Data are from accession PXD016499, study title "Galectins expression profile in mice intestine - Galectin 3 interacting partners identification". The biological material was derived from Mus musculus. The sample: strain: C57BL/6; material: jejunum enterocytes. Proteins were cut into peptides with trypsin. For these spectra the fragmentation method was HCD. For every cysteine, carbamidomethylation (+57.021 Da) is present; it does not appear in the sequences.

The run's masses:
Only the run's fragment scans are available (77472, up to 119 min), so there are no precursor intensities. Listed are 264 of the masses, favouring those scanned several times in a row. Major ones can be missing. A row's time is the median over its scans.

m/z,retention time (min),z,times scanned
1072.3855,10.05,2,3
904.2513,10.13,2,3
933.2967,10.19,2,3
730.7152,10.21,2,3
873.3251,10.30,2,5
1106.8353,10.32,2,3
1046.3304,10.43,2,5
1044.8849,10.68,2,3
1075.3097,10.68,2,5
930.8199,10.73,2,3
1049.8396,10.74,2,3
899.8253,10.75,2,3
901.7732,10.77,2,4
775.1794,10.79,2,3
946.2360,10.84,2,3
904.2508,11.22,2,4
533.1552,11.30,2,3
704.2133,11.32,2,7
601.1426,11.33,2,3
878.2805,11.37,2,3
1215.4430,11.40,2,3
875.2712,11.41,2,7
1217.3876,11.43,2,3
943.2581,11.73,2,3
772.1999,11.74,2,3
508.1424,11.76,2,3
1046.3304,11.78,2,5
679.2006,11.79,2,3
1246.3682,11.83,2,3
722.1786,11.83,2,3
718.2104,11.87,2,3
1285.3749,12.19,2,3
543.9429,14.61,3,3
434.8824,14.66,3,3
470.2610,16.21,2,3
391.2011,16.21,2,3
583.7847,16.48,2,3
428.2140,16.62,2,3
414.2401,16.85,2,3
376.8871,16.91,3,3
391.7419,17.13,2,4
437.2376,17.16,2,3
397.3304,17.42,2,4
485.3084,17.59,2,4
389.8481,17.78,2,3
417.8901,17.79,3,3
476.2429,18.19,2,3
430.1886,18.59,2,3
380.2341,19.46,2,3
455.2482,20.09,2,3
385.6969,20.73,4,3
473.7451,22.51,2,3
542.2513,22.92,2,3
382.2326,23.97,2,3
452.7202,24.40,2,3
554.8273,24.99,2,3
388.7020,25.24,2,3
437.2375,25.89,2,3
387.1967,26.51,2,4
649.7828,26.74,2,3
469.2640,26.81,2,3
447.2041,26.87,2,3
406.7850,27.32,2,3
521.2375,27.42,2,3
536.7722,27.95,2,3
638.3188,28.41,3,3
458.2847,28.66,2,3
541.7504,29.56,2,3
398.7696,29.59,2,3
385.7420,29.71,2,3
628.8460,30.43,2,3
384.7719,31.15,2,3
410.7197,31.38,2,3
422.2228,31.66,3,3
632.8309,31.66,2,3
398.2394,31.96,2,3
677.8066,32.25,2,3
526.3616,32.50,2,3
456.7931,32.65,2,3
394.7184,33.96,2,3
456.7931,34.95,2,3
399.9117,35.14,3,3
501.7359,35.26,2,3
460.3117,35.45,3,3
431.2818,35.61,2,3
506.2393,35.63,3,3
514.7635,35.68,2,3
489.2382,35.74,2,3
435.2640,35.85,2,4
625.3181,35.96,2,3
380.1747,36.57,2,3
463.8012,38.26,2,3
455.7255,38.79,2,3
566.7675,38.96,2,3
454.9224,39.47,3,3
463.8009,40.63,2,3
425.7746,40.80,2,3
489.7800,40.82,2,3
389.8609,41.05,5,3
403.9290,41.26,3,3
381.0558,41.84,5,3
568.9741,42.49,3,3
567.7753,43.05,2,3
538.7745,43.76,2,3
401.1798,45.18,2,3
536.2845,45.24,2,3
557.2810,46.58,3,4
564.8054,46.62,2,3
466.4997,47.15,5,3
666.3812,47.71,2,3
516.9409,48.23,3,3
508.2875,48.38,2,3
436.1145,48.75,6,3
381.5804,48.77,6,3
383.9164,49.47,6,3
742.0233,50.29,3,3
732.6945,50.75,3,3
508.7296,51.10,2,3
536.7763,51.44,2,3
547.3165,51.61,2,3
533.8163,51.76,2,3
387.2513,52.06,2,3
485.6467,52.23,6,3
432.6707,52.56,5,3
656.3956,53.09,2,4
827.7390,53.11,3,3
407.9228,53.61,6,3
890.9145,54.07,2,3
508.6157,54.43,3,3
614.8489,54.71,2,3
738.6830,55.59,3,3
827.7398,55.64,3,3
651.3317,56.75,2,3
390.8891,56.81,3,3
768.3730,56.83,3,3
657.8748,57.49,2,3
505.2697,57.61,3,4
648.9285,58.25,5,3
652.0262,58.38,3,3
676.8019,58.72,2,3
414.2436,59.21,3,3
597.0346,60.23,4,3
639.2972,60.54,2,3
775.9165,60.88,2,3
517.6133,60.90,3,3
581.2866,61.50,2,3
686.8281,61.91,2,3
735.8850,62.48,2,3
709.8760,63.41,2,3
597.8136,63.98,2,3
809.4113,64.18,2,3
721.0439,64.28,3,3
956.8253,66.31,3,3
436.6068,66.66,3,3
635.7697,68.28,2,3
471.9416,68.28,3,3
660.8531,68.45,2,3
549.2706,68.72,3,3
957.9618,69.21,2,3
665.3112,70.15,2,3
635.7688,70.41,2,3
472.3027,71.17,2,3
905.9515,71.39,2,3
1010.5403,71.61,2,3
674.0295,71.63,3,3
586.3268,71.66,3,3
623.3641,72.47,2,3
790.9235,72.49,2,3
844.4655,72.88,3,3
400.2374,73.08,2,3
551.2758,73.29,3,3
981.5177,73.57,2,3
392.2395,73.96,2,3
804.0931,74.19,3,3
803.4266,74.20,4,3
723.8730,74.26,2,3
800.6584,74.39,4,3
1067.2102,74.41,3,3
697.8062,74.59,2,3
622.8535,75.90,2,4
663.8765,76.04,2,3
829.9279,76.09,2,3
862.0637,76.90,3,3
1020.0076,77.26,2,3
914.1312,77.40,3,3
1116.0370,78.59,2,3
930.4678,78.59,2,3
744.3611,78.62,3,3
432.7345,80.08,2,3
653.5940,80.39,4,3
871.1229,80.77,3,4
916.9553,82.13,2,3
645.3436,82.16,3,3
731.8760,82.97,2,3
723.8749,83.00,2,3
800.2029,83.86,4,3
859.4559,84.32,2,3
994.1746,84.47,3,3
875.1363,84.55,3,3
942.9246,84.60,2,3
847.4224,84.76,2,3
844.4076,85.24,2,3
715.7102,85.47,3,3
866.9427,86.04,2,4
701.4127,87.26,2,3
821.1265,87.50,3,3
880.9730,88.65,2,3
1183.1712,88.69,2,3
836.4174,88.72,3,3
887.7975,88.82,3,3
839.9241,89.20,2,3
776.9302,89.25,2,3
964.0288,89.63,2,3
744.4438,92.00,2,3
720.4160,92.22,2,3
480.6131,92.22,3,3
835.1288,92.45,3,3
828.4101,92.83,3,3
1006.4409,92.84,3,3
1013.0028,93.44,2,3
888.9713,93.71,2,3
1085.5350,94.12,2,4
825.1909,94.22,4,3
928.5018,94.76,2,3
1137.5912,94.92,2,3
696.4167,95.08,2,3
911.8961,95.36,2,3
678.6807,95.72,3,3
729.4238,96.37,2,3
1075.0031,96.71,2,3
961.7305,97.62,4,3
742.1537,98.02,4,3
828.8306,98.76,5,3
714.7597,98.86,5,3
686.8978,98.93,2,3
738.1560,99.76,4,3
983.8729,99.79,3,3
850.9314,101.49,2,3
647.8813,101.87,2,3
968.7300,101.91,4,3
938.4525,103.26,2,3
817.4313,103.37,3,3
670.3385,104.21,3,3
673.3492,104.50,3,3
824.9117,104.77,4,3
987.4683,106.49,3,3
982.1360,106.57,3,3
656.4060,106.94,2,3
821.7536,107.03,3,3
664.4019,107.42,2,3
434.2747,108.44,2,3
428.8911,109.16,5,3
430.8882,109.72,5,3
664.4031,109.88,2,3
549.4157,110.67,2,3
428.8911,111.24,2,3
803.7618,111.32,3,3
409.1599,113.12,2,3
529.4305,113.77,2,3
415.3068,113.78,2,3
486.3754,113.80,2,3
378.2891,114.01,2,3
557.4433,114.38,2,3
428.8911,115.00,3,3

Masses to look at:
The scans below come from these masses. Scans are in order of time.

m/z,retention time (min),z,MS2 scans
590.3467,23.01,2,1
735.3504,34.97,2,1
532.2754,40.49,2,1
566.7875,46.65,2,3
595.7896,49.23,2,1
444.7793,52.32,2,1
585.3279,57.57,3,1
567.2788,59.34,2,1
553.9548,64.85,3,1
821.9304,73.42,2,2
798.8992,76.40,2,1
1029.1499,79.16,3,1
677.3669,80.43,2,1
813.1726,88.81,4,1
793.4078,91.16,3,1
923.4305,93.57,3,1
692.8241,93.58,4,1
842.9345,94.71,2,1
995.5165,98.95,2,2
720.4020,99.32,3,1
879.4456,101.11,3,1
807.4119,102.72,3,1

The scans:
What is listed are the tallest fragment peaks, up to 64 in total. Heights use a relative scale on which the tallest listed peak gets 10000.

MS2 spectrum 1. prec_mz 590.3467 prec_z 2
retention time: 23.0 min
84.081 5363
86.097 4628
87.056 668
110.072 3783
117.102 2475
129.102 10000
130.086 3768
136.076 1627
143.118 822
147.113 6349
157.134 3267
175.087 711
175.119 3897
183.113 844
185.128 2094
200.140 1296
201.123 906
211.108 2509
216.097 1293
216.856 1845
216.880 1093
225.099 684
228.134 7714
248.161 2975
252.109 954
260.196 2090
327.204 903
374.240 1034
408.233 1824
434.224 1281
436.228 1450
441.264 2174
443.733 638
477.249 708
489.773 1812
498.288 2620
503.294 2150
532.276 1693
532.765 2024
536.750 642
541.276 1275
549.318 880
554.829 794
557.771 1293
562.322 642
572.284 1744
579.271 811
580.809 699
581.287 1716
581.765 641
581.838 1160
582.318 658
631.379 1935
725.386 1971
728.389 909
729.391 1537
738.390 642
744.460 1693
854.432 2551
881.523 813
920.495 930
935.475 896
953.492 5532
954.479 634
Top hit: ALNHLKENLK
Confidence: 0.99
Annotation:
84.081,K-17 immonium
86.097,L/I immonium
87.056,N immonium
110.072,H immonium
129.102,y1-18
130.086,y1-17
147.113,y1
157.134,a2
185.128,b2
260.196,y2
374.240,y3
408.233,a4
436.228,b4
441.264,y7^2
489.773,y8-17^2
498.288,y8^2
549.318,b5
554.829,y9^2
581.838,precursor-17^2
631.379,y5
744.460,y6
881.523,y7
920.495,b8
Likely interfering peptide: VQVEYKGETK (2+), giving b2 228.134, y2 248.161, b3 327.204, y4 434.224, y5 562.322, y6 725.386, y8 953.492

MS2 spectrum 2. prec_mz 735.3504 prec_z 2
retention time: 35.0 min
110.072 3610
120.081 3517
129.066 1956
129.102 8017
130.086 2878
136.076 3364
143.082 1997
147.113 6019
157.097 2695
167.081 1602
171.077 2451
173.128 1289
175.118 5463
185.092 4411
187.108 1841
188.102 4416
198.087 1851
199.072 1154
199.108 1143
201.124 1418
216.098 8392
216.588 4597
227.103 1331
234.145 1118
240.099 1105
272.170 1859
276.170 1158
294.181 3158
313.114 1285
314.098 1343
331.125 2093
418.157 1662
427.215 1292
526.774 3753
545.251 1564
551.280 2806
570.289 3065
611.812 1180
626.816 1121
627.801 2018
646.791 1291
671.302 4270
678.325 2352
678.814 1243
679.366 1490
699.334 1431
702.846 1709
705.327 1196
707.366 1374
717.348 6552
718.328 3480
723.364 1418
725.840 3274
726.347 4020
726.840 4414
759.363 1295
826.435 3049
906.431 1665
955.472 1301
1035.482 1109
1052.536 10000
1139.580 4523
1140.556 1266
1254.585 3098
Top hit: NTDSPEFKEQFK
Confidence: 0.99
Annotation:
120.081,F immonium
129.102,y1-18
130.086,y1-17
147.113,y1
157.097,SP-28 internal
167.081,SP-18 internal
185.092,SP internal
188.102,a2
198.087,b2-18
199.072,b2-17
199.108,PE-28 internal
216.098,b2
227.103,PE internal
276.170,y2-18
294.181,y2
313.114,b3-18
314.098,b3-17
331.125,b3
418.157,b4
526.774,y8^2
551.280,y4
570.289,y9^2
627.801,y10^2
678.325,y11^2
679.366,y5
726.347,precursor-18^2
726.840,precursor-17^2
759.363,PEFKEQ internal
826.435,y6
955.472,y7
1052.536,y8
1139.580,y9
1254.585,y10

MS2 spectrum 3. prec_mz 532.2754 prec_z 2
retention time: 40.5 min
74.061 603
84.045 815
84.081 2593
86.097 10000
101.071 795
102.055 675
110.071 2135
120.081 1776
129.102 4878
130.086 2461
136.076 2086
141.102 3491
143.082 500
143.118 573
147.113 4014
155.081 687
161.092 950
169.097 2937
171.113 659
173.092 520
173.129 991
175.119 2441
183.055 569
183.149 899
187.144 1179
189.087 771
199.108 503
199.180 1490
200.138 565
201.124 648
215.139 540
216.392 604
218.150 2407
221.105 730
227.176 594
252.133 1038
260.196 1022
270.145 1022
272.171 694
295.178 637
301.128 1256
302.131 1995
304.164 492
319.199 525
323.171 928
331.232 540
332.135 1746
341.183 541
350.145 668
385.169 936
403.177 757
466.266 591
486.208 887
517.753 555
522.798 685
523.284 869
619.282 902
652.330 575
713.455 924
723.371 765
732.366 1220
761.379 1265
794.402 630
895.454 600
Top hit: (+26)-AATAAADFTAK
Confidence: 0.85
Annotation:
74.061,T immonium
84.081,K-17 immonium
120.081,F immonium
129.102,y1-18
130.086,y1-17
141.102,a2
147.113,y1
169.097,b2
200.138,y2-18
201.124,y2-17
218.150,y2
252.133,b3-18
270.145,b3
319.199,y3
323.171,b4-18
341.183,b4
466.266,y4
652.330,y6
723.371,y7
794.402,y8
895.454,y9

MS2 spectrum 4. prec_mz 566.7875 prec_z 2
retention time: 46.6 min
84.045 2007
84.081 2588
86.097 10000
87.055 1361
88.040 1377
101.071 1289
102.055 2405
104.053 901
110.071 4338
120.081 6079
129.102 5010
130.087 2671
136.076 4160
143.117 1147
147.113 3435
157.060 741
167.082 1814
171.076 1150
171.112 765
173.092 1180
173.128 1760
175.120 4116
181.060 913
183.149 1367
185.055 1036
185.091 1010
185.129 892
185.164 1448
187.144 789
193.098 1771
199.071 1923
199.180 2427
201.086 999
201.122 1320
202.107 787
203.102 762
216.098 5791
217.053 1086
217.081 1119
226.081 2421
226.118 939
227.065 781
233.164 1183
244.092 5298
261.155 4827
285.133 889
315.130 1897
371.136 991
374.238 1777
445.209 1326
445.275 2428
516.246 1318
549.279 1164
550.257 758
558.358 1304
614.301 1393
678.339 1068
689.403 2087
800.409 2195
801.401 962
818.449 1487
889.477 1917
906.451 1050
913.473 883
Top hit: NEAEMLAINK
Confidence: 0.99
Annotation:
84.045,E-18 immonium
84.081,K-17 immonium
86.097,L/I immonium
87.055,a1
102.055,E immonium
104.053,M immonium
129.102,y1-18
130.087,y1-17
147.113,y1
216.098,a2
226.081,b2-18
227.065,b2-17
244.092,b2
261.155,y2
315.130,b3
374.238,y3
445.209,AEML internal
445.275,y4
558.358,y5
689.403,y6
818.449,y7
889.477,y8

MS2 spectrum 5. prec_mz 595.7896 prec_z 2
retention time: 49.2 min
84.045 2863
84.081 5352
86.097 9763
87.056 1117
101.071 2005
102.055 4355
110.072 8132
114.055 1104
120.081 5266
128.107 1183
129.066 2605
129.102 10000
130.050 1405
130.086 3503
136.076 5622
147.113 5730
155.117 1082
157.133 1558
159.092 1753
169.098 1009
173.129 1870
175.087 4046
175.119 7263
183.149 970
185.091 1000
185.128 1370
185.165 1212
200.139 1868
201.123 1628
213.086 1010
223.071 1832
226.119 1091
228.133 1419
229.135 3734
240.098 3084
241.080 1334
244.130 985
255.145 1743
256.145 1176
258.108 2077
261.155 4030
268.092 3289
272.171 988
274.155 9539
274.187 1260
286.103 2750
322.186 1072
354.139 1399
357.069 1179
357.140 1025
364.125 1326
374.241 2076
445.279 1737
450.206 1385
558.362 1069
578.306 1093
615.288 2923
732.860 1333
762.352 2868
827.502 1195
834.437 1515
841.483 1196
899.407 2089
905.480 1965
Against scan 4, this peptide measures about 58.00 Da heavier. Recurring here: that scan's y1, y2, y3, y4 and y5.
Top hit: (ac)-NEAEM(ox)LAINK
Confidence: 0.85
Annotation:
84.045,E-18 immonium
84.081,K-17 immonium
86.097,L/I immonium
87.056,N immonium
102.055,E immonium
129.066,a1
129.102,y1-18
130.086,y1-17
147.113,y1
244.130,y2-17
258.108,a2
261.155,y2
268.092,b2-18
286.103,b2
357.140,b3
374.241,y3
445.279,y4
558.362,y5
834.437,y7
841.483,y8-64
905.480,y8

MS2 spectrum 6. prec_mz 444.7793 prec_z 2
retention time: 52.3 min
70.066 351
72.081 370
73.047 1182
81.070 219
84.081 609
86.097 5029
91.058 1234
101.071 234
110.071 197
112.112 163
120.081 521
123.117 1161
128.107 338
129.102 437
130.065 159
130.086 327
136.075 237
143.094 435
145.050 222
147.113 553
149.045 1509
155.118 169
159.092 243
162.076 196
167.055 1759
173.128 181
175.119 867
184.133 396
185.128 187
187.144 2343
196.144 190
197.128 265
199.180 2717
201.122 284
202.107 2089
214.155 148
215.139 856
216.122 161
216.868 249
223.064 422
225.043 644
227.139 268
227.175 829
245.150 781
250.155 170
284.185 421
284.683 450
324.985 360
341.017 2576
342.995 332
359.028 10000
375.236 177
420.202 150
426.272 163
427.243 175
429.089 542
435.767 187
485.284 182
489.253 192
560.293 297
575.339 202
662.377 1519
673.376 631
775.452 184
Top hit: ILSSLSLR
Confidence: 0.95
Annotation:
86.097,L/I immonium
175.119,y1
199.180,a2
227.175,b2
375.236,y3
435.767,precursor-18^2
662.377,y6
775.452,y7

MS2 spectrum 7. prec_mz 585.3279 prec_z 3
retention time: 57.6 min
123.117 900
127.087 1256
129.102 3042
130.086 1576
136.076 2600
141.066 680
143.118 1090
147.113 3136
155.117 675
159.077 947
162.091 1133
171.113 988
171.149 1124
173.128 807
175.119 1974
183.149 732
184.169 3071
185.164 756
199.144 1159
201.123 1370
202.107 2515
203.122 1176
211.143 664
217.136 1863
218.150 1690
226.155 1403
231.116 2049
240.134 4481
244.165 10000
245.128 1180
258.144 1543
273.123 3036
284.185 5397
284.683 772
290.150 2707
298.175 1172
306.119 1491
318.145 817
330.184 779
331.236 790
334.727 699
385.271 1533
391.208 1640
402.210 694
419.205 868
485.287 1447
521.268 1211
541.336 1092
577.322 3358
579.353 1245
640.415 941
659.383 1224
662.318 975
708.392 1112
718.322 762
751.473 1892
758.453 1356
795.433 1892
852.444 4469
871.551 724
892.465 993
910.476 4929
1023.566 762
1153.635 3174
Top hit: GTVVMIPTFALHKDPK
Confidence: 0.90
Annotation:
129.102,y1-18
130.086,y1-17
141.066,b2-18
147.113,y1
159.077,b2
226.155,y2-18
240.134,b3-18
244.165,y2
258.144,b3
330.184,VVM internal
577.322,y10^2
795.433,b15-18^2
1153.635,y10

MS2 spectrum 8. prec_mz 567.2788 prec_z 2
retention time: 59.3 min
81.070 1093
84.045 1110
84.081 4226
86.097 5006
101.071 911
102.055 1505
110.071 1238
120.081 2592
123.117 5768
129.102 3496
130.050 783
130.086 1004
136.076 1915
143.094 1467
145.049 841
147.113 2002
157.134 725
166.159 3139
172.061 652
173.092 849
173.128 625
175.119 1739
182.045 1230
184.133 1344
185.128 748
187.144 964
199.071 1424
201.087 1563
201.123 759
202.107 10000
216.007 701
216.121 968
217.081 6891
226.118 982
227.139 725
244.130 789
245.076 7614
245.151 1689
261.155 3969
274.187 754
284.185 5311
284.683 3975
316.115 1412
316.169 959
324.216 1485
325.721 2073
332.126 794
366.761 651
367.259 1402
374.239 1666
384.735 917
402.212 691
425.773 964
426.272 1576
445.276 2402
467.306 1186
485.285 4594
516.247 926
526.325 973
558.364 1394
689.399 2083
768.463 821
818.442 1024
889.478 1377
Relative to scan 4, the neutral mass is about 0.98 Da heavier. Recurring here: that scan's y1, y2, y3, y4, y5, y6, y7 and y8. Shifted by that mass: that scan's b2 to 245.076, b3 to 316.115.
Top hit: N(deam)EAEMLAINK
Confidence: 0.98
Annotation:
84.045,E-18 immonium
84.081,K-17 immonium
86.097,L/I immonium
102.055,E immonium
129.102,y1-18
130.086,y1-17
147.113,y1
217.081,a2
244.130,y2-17
245.076,b2
261.155,y2
316.115,b3
316.169,MLA internal
332.126,AEM internal
374.239,y3
445.276,y4
558.364,y5
689.399,y6
818.442,y7
889.478,y8

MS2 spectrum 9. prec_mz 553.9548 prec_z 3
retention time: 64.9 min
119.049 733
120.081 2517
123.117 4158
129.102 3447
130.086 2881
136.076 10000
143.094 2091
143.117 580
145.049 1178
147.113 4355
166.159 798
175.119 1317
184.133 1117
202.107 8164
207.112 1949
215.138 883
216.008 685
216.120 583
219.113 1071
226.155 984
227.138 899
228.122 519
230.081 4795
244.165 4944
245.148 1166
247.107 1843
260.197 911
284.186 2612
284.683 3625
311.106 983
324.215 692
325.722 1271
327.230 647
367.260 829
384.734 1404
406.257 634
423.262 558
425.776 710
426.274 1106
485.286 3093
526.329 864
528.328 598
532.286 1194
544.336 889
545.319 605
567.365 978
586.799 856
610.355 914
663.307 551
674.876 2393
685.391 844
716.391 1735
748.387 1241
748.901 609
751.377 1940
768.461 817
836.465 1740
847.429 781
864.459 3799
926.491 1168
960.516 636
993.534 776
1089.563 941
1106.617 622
Top hit: YM(ox)ELLALRDDYIK at M+1
Confidence: 0.99
Annotation:
129.102,y1-18
130.086,y1-17
136.076,Y immonium
147.113,y1
247.107,b2-64
260.197,y2
311.106,b2
423.262,y3
532.286,precursor-64^3
610.355,y10^2
674.876,y11^2
716.391,y12-64^2
748.387,y12^2
993.534,y8
1106.617,y9

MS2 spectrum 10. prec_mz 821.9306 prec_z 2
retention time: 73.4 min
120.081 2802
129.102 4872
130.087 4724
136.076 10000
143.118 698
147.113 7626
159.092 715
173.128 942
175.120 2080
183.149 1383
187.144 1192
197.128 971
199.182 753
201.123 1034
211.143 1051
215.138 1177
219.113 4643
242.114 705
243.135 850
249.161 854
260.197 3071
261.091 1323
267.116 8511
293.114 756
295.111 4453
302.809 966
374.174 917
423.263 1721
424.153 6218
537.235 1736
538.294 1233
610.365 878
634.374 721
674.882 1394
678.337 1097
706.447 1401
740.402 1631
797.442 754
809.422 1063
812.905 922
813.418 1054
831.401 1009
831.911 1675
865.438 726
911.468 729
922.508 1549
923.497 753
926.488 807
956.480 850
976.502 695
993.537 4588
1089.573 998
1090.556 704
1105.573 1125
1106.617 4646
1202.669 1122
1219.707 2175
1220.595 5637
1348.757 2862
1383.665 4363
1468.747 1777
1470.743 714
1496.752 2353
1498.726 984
Top hit: YMELLALRDDYIK
Confidence: 0.99
Annotation:
129.102,y1-18
130.087,y1-17
136.076,Y immonium
147.113,y1
215.138,EL-28 internal
243.135,EL internal
260.197,y2
261.091,ME internal
267.116,a2
295.111,b2
374.174,MEL internal
423.263,y3
424.153,b3
537.235,b4
538.294,y4
610.365,y10^2
674.882,y11^2
740.402,y12^2
809.422,y6
813.418,precursor-17^2
922.508,y7
976.502,y8-17
993.537,y8
1089.573,y9-17
1105.573,b9
1106.617,y9
1202.669,y10-17
1219.707,y10
1220.595,b10
1348.757,y11
1383.665,b11
1468.747,a12
1496.752,b12

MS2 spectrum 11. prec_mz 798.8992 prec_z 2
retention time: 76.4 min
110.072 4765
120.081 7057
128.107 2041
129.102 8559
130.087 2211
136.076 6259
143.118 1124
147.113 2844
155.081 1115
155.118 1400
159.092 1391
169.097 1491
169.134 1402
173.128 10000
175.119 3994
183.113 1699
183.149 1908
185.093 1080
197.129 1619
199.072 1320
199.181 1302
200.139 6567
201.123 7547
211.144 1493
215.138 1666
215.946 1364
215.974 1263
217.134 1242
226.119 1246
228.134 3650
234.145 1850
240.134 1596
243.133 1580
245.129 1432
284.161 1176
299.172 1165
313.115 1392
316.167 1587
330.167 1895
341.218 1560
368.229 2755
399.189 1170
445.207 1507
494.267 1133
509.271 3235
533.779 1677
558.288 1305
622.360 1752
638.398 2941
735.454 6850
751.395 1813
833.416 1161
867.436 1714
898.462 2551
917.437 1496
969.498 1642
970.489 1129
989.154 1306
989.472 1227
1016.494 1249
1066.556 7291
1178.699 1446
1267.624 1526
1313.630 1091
Top hit: SLESNPAFEIFQSK
Confidence: 0.99
Annotation:
120.081,F immonium
129.102,y1-18
130.087,y1-17
147.113,y1
173.128,a2
183.113,b2-18
201.123,b2
234.145,y2
316.167,PAF internal
330.167,b3
399.189,b4-18
445.207,PAFE internal
509.271,y4
533.779,y9^2
558.288,PAFEI internal
622.360,y5
751.395,y6
898.462,y7
969.498,y8
1066.556,y9
1267.624,y11

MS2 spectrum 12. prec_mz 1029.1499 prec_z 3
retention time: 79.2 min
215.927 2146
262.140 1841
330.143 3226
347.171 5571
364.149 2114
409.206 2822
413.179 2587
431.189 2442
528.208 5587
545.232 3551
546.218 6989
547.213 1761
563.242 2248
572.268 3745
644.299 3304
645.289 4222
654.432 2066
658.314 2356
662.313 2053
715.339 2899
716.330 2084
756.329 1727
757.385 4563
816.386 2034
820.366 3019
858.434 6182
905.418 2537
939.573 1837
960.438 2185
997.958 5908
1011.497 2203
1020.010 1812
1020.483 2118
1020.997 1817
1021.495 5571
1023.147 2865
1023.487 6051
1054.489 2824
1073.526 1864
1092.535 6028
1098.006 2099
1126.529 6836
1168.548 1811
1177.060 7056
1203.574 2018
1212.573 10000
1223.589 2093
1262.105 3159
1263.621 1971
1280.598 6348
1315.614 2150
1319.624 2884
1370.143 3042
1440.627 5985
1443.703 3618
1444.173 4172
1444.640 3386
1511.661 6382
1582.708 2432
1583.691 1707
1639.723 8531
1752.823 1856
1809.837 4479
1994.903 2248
Top hit: QAFTDVATGSLGQGLGAACGMAYTGKYFDK
Confidence: 0.99
Annotation:
262.140,y2
330.143,b3-17
347.171,b3
364.149,FTD internal
409.206,y3
431.189,b4-17
545.232,b5-18
546.218,b5-17
563.242,b5
572.268,y4
644.299,b6-18
645.289,b6-17
662.313,b6
715.339,b7-18
716.330,b7-17
756.329,y13^2
757.385,y6
816.386,b8-18
820.366,y15^2
858.434,y7
905.418,y17^2
960.438,b10-18
997.958,y19^2
1021.495,y8
1023.147,precursor-18^3
1023.487,precursor-17^3
1054.489,y20^2
1073.526,b11-18
1092.535,y9
1098.006,y21^2
1126.529,y22^2
1168.548,y23-17^2
1177.060,y23^2
1203.574,y24-18^2
1212.573,y24^2
1223.589,y10
1262.105,y25^2
1280.598,y11
1315.614,b14-18
1319.624,y26^2
1370.143,y27^2
1440.627,y12
1511.661,y13
1582.708,y14
1639.723,y15
1752.823,y16
1809.837,y17
1994.903,y19

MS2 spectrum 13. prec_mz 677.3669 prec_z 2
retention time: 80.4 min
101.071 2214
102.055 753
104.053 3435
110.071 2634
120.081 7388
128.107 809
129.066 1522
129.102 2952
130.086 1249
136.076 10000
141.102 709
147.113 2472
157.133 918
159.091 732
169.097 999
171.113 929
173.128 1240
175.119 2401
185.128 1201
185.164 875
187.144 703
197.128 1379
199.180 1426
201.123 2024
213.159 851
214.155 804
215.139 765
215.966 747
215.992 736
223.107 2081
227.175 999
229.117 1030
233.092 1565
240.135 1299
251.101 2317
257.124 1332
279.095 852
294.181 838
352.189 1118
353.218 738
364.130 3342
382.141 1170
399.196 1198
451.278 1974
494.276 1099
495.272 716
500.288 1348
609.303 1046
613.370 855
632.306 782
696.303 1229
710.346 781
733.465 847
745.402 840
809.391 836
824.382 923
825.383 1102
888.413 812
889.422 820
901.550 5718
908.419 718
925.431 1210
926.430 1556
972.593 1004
Top hit: YSMAPAALFLAAK
Confidence: 0.90
Annotation:
104.053,M immonium
120.081,F immonium
129.102,y1-18
130.086,y1-17
136.076,Y immonium
141.102,AP-28 internal
147.113,y1
157.133,AL-28 internal
169.097,AP internal
185.128,AL internal
201.123,y2-17
223.107,a2
233.092,b2-18
240.135,APA internal
251.101,b2
353.218,PAAL internal
364.130,b3-18
382.141,b3
451.278,y9^2
500.288,PAALF internal
613.370,PAALFL internal
733.465,y7
901.550,y9
972.593,y10
Likely interfering peptide: GAQAAIVVYDITNTDTFAR (3+), giving b2 129.066, y1 175.119, b3 257.124, b5 399.196, y6 710.346, y8 925.431

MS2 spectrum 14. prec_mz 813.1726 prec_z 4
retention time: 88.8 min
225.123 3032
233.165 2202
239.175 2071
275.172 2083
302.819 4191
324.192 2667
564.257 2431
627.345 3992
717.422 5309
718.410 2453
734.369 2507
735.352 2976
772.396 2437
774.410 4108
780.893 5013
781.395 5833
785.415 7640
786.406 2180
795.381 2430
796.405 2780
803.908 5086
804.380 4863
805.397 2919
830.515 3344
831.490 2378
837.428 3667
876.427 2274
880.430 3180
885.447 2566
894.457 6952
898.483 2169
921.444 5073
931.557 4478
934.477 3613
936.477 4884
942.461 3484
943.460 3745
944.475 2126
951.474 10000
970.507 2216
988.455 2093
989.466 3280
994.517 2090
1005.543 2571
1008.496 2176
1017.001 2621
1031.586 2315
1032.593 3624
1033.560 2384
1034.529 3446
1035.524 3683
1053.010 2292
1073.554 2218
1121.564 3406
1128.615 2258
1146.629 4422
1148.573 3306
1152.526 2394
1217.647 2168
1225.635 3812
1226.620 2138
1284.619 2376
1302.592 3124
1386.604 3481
Top hit: EIHLQIGQVHEEFINNMANTTIESLIQK
Confidence: 0.90
Annotation:
225.123,b2-18
275.172,y2
717.422,y6
772.396,b13-17^2
774.410,b7-17
780.893,b13^2
781.395,b13^2+i
837.428,b14^2
885.447,b15-18^2
894.457,b15^2
931.557,y8
942.461,b16-18^2
951.474,b16^2
1008.496,b17-17^2
1017.001,b17^2
1032.593,y9
1128.615,y10-18
1146.629,y10

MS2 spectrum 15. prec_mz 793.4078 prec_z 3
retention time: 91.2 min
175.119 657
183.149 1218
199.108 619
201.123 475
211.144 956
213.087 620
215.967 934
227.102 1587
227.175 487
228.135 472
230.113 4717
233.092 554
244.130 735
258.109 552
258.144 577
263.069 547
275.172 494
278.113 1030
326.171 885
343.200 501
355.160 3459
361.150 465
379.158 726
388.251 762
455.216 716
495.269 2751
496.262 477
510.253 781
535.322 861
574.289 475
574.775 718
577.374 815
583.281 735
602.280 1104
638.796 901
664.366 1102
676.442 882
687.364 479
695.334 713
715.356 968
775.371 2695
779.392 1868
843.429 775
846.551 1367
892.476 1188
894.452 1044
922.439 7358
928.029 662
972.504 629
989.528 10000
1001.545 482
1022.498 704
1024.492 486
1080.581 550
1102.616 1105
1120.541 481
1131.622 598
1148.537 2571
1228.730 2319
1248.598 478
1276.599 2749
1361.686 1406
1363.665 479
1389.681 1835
Top hit: INDRFEFPEQLPLDEFLQK
Confidence: 0.99
Annotation:
183.149,LP-28 internal
199.108,PE-28 internal
211.144,LP internal
227.102,PE internal
228.135,b2
230.113,EQ-28 internal
258.109,EQ internal
258.144,y2-17
275.172,y2
326.171,PLD internal
355.160,PEQ internal
388.251,y3
455.216,PLDE internal
495.269,y8^2
510.253,b8^2
535.322,y4
574.775,b9^2
602.280,PLDEF internal
638.796,b10^2
664.366,y5
695.334,b11^2
775.371,b6
779.392,y6
892.476,y7
894.452,a7
922.439,b7
972.504,y8-17
989.528,y8
1102.616,y9
1120.541,a9
1148.537,b9
1248.598,a10
1276.599,b10
1361.686,a11
1389.681,b11
Likely interfering peptide: YNTFGEALKQPDGIAVVGIFLK (3+), giving b2 278.113, b3 379.158, y5 577.374, y6 676.442, y12 1228.730

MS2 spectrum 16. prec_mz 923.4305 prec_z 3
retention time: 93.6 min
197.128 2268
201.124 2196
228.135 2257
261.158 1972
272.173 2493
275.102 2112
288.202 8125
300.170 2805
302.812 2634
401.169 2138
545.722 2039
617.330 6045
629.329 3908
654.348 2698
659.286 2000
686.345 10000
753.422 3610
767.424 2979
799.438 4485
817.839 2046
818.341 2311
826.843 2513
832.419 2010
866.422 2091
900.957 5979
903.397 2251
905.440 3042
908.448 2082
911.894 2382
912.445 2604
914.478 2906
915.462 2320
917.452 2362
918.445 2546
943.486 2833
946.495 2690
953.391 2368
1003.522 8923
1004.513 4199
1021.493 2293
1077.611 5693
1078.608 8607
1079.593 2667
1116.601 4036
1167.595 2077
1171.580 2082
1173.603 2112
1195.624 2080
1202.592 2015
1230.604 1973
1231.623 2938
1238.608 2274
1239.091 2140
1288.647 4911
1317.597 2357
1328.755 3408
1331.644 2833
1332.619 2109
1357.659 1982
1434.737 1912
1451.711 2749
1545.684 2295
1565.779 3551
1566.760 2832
Top hit: (ac)-YSHDFNFHINYGDLGFLGPEDLR
Confidence: 0.55
Annotation:
228.135,IN internal
261.158,FL internal
275.102,b2-18
288.202,y2
545.722,b8^2
629.329,y5
659.286,b10^2
686.345,y6
799.438,y7
817.839,b13-18^2
818.341,b13-17^2
826.843,b13^2
903.397,b15-17^2
908.448,y16^2
911.894,b15^2
946.495,y8
953.391,b7
1003.522,y9
1116.601,y10
1231.623,y11
1238.608,y21^2
1288.647,y12
1451.711,y13
1565.779,y14

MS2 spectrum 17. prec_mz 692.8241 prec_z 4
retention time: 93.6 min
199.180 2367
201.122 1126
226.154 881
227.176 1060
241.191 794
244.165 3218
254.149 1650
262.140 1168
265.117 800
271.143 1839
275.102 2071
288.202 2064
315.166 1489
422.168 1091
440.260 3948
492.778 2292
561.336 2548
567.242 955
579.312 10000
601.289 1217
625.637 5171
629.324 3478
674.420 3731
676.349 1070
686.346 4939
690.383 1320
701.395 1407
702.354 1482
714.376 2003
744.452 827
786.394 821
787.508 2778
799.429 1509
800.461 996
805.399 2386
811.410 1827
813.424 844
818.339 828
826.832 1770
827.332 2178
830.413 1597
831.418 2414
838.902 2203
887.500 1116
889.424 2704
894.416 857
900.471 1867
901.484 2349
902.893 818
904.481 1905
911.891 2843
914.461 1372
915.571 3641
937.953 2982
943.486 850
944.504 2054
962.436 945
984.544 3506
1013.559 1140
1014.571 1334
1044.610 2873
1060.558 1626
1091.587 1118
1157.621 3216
Top hit: (ac)-YSHDFNFHINYGDLGFLGPEDLR
Confidence: 0.25
Annotation:
265.117,a2
275.102,b2-18
288.202,y2
315.166,y5^2
629.324,y5
686.346,y6
799.429,y7
826.832,b13^2
827.332,b13^2+i
831.418,y15-17^2
902.893,b15-18^2
911.891,b15^2

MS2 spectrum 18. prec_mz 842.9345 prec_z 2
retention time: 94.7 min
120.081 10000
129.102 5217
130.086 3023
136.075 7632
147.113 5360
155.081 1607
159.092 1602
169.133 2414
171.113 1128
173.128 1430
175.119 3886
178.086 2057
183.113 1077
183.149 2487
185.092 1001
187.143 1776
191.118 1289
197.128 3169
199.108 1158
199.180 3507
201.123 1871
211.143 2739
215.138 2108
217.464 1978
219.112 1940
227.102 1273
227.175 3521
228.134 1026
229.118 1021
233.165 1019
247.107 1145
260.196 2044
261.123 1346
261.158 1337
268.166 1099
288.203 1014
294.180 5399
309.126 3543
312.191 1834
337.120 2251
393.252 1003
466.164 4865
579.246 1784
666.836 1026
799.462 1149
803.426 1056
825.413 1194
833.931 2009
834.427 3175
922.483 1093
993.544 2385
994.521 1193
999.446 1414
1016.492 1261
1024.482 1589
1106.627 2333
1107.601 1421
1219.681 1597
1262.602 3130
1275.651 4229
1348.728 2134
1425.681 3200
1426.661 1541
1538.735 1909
Relative to scan 10, this peptide measures about 42.01 Da heavier. Recurring here: scan 10's y1, y2, y8, y9, y10 and y11. Moved by the same mass: scan 10's b2 to 337.120, b3 to 466.164, b4 to 579.246, b10 to 1262.602, b11 to 1425.681.
Top hit: (ac)-YMELLALRDDYIK
Confidence: 0.85
Annotation:
129.102,y1-18
130.086,y1-17
136.075,Y immonium
147.113,y1
178.086,a1
260.196,y2
309.126,a2
337.120,b2
466.164,b3
579.246,b4
833.931,precursor-18^2
834.427,precursor-17^2
922.483,y7
993.544,y8
1106.627,y9
1219.681,y10
1262.602,b10
1348.728,y11
1425.681,b11
1538.735,b12

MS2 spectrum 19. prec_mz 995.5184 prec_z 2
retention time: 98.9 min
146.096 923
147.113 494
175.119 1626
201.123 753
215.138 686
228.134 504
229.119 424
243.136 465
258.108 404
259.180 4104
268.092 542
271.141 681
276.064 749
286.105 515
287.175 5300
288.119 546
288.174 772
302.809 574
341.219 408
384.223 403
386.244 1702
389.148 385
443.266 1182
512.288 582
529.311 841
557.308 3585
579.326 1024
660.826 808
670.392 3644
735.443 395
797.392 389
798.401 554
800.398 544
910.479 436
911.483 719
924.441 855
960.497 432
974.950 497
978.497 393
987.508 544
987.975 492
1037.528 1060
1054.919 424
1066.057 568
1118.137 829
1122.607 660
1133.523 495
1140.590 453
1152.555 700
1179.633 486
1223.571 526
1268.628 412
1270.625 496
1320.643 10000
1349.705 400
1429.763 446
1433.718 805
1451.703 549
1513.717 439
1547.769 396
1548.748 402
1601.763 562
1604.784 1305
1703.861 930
Top hit: (+26)-LFVGNLPADITEDEFKR
Confidence: 0.90
Annotation:
175.119,y1
201.123,DI-28 internal
215.138,IT internal
228.134,NL internal
229.119,DI internal
259.180,a2
271.141,VGN internal
287.175,b2
384.223,VGNL internal
386.244,b3
443.266,b4
529.311,a5
557.308,b5
579.326,y4
660.826,y11^2
670.392,b6
924.441,y7
1037.528,y8
1152.555,y9
1320.643,y11
1433.718,y12
1547.769,y13
1604.784,y14
1703.861,y15

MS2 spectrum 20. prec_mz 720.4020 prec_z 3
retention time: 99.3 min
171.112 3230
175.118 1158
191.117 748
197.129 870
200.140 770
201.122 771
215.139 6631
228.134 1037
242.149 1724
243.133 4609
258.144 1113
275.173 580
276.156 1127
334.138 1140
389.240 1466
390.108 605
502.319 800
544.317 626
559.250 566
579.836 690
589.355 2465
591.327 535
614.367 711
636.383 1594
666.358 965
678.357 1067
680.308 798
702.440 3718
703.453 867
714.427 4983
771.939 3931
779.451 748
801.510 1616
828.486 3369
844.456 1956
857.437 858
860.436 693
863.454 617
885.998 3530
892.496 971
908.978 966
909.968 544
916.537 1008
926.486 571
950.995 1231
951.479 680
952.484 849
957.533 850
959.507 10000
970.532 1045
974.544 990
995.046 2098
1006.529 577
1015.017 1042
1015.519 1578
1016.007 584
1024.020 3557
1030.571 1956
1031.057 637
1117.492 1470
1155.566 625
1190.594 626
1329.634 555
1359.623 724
Top hit: VAAFDLDGVLALPSIAGAFRR
Confidence: 0.99
Annotation:
171.112,b2
175.118,y1
242.149,b3
334.138,AFD internal
544.317,y10^2
579.836,y11^2
636.383,y12^2
714.427,y14^2
771.939,y15^2
828.486,y16^2
885.998,y17^2
957.533,y9-17
974.544,y9
995.046,y19^2
1030.571,y20^2
Likely interfering peptide: IETELRDICNDVLSLLEK (3+), giving b2 243.133, y2 276.156, y3 389.240, y4 502.319, y5 589.355, y6 702.440, y7 801.510, b7 857.437, y8 916.537, b11 1359.623

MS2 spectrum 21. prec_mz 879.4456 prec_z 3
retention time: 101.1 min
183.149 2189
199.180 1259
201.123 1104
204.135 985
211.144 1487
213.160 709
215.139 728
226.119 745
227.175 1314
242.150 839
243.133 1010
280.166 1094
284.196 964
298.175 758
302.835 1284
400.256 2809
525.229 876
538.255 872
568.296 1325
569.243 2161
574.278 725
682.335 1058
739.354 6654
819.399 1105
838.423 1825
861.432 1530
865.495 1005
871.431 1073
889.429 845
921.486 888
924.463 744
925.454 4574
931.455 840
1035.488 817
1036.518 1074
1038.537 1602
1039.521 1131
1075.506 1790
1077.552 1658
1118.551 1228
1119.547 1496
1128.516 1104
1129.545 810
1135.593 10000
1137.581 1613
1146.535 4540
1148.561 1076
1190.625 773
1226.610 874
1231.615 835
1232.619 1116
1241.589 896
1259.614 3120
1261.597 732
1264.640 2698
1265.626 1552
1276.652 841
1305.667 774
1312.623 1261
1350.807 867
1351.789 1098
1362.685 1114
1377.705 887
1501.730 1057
Top hit: LPDSVTFEEGALIEPLSVGIYACR
Confidence: 0.98
Annotation:
183.149,a2
199.180,LI-28 internal
201.123,VT internal
211.144,b2
215.139,IE-28 internal
227.175,LI internal
242.150,GAL internal
243.133,IE internal
298.175,a3
568.296,y10^2
569.243,y4
682.335,y5
739.354,y6
838.423,y7
861.432,a8
871.431,b8-18
889.429,b8
925.454,y8
1038.537,y9
1075.506,b10
1118.551,y10-17
1119.547,y10-17+i
1128.516,b11-18
1135.593,y10
1146.535,b11
1231.615,a12
1232.619,a12+i
1241.589,b12-18
1259.614,b12
1264.640,y11
1377.705,y12
1501.730,b14

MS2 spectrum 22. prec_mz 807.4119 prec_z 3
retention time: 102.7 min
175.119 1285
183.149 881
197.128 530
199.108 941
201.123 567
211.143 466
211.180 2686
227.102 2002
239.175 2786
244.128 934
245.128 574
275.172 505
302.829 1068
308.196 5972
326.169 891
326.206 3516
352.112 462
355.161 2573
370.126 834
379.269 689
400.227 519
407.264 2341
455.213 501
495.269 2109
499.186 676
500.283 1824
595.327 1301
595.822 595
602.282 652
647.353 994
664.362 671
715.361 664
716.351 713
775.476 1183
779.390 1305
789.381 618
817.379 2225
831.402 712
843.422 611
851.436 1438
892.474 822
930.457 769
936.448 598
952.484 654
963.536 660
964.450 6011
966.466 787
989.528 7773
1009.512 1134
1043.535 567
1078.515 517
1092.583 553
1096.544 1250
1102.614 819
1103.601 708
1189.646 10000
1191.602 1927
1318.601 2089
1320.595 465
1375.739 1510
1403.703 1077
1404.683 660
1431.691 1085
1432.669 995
Top hit: (ac)-INDRFEFPEQLPLDEFLQK
Confidence: 0.25
Annotation:
275.172,y2
326.169,PLD internal
355.161,PEQ internal
455.213,PLDE internal
495.269,y8^2
602.282,PLDEF internal
664.362,y5
715.361,PLDEFL internal
716.351,b11^2
779.390,y6
817.379,b6
892.474,y7
964.450,b7
989.528,y8
1009.512,y16-18^2
1102.614,y9
1318.601,b10
1431.691,b11

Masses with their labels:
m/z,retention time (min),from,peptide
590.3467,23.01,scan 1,ALNHLKENLK
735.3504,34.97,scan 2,NTDSPEFKEQFK
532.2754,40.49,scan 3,(+26)-AATAAADFTAK
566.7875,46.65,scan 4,NEAEMLAINK
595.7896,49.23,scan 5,(ac)-NEAEM(ox)LAINK
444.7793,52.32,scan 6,ILSSLSLR
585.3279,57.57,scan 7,GTVVMIPTFALHKDPK
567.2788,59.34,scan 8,N(deam)EAEMLAINK
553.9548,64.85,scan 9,YM(ox)ELLALRDDYIK at M+1
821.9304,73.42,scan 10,YMELLALRDDYIK
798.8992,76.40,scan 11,SLESNPAFEIFQSK
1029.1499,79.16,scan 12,QAFTDVATGSLGQGLGAACGMAYTGKYFDK
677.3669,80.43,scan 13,YSMAPAALFLAAK
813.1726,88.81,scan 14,EIHLQIGQVHEEFINNMANTTIESLIQK
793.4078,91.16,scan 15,INDRFEFPEQLPLDEFLQK
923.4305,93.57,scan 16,(ac)-YSHDFNFHINYGDLGFLGPEDLR (uncertain)
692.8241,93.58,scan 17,(ac)-YSHDFNFHINYGDLGFLGPEDLR (only a guess)
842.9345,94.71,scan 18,(ac)-YMELLALRDDYIK
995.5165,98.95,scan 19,(+26)-LFVGNLPADITEDEFKR
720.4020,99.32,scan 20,VAAFDLDGVLALPSIAGAFRR
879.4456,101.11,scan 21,LPDSVTFEEGALIEPLSVGIYACR
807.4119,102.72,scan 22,(ac)-INDRFEFPEQLPLDEFLQK (only a guess)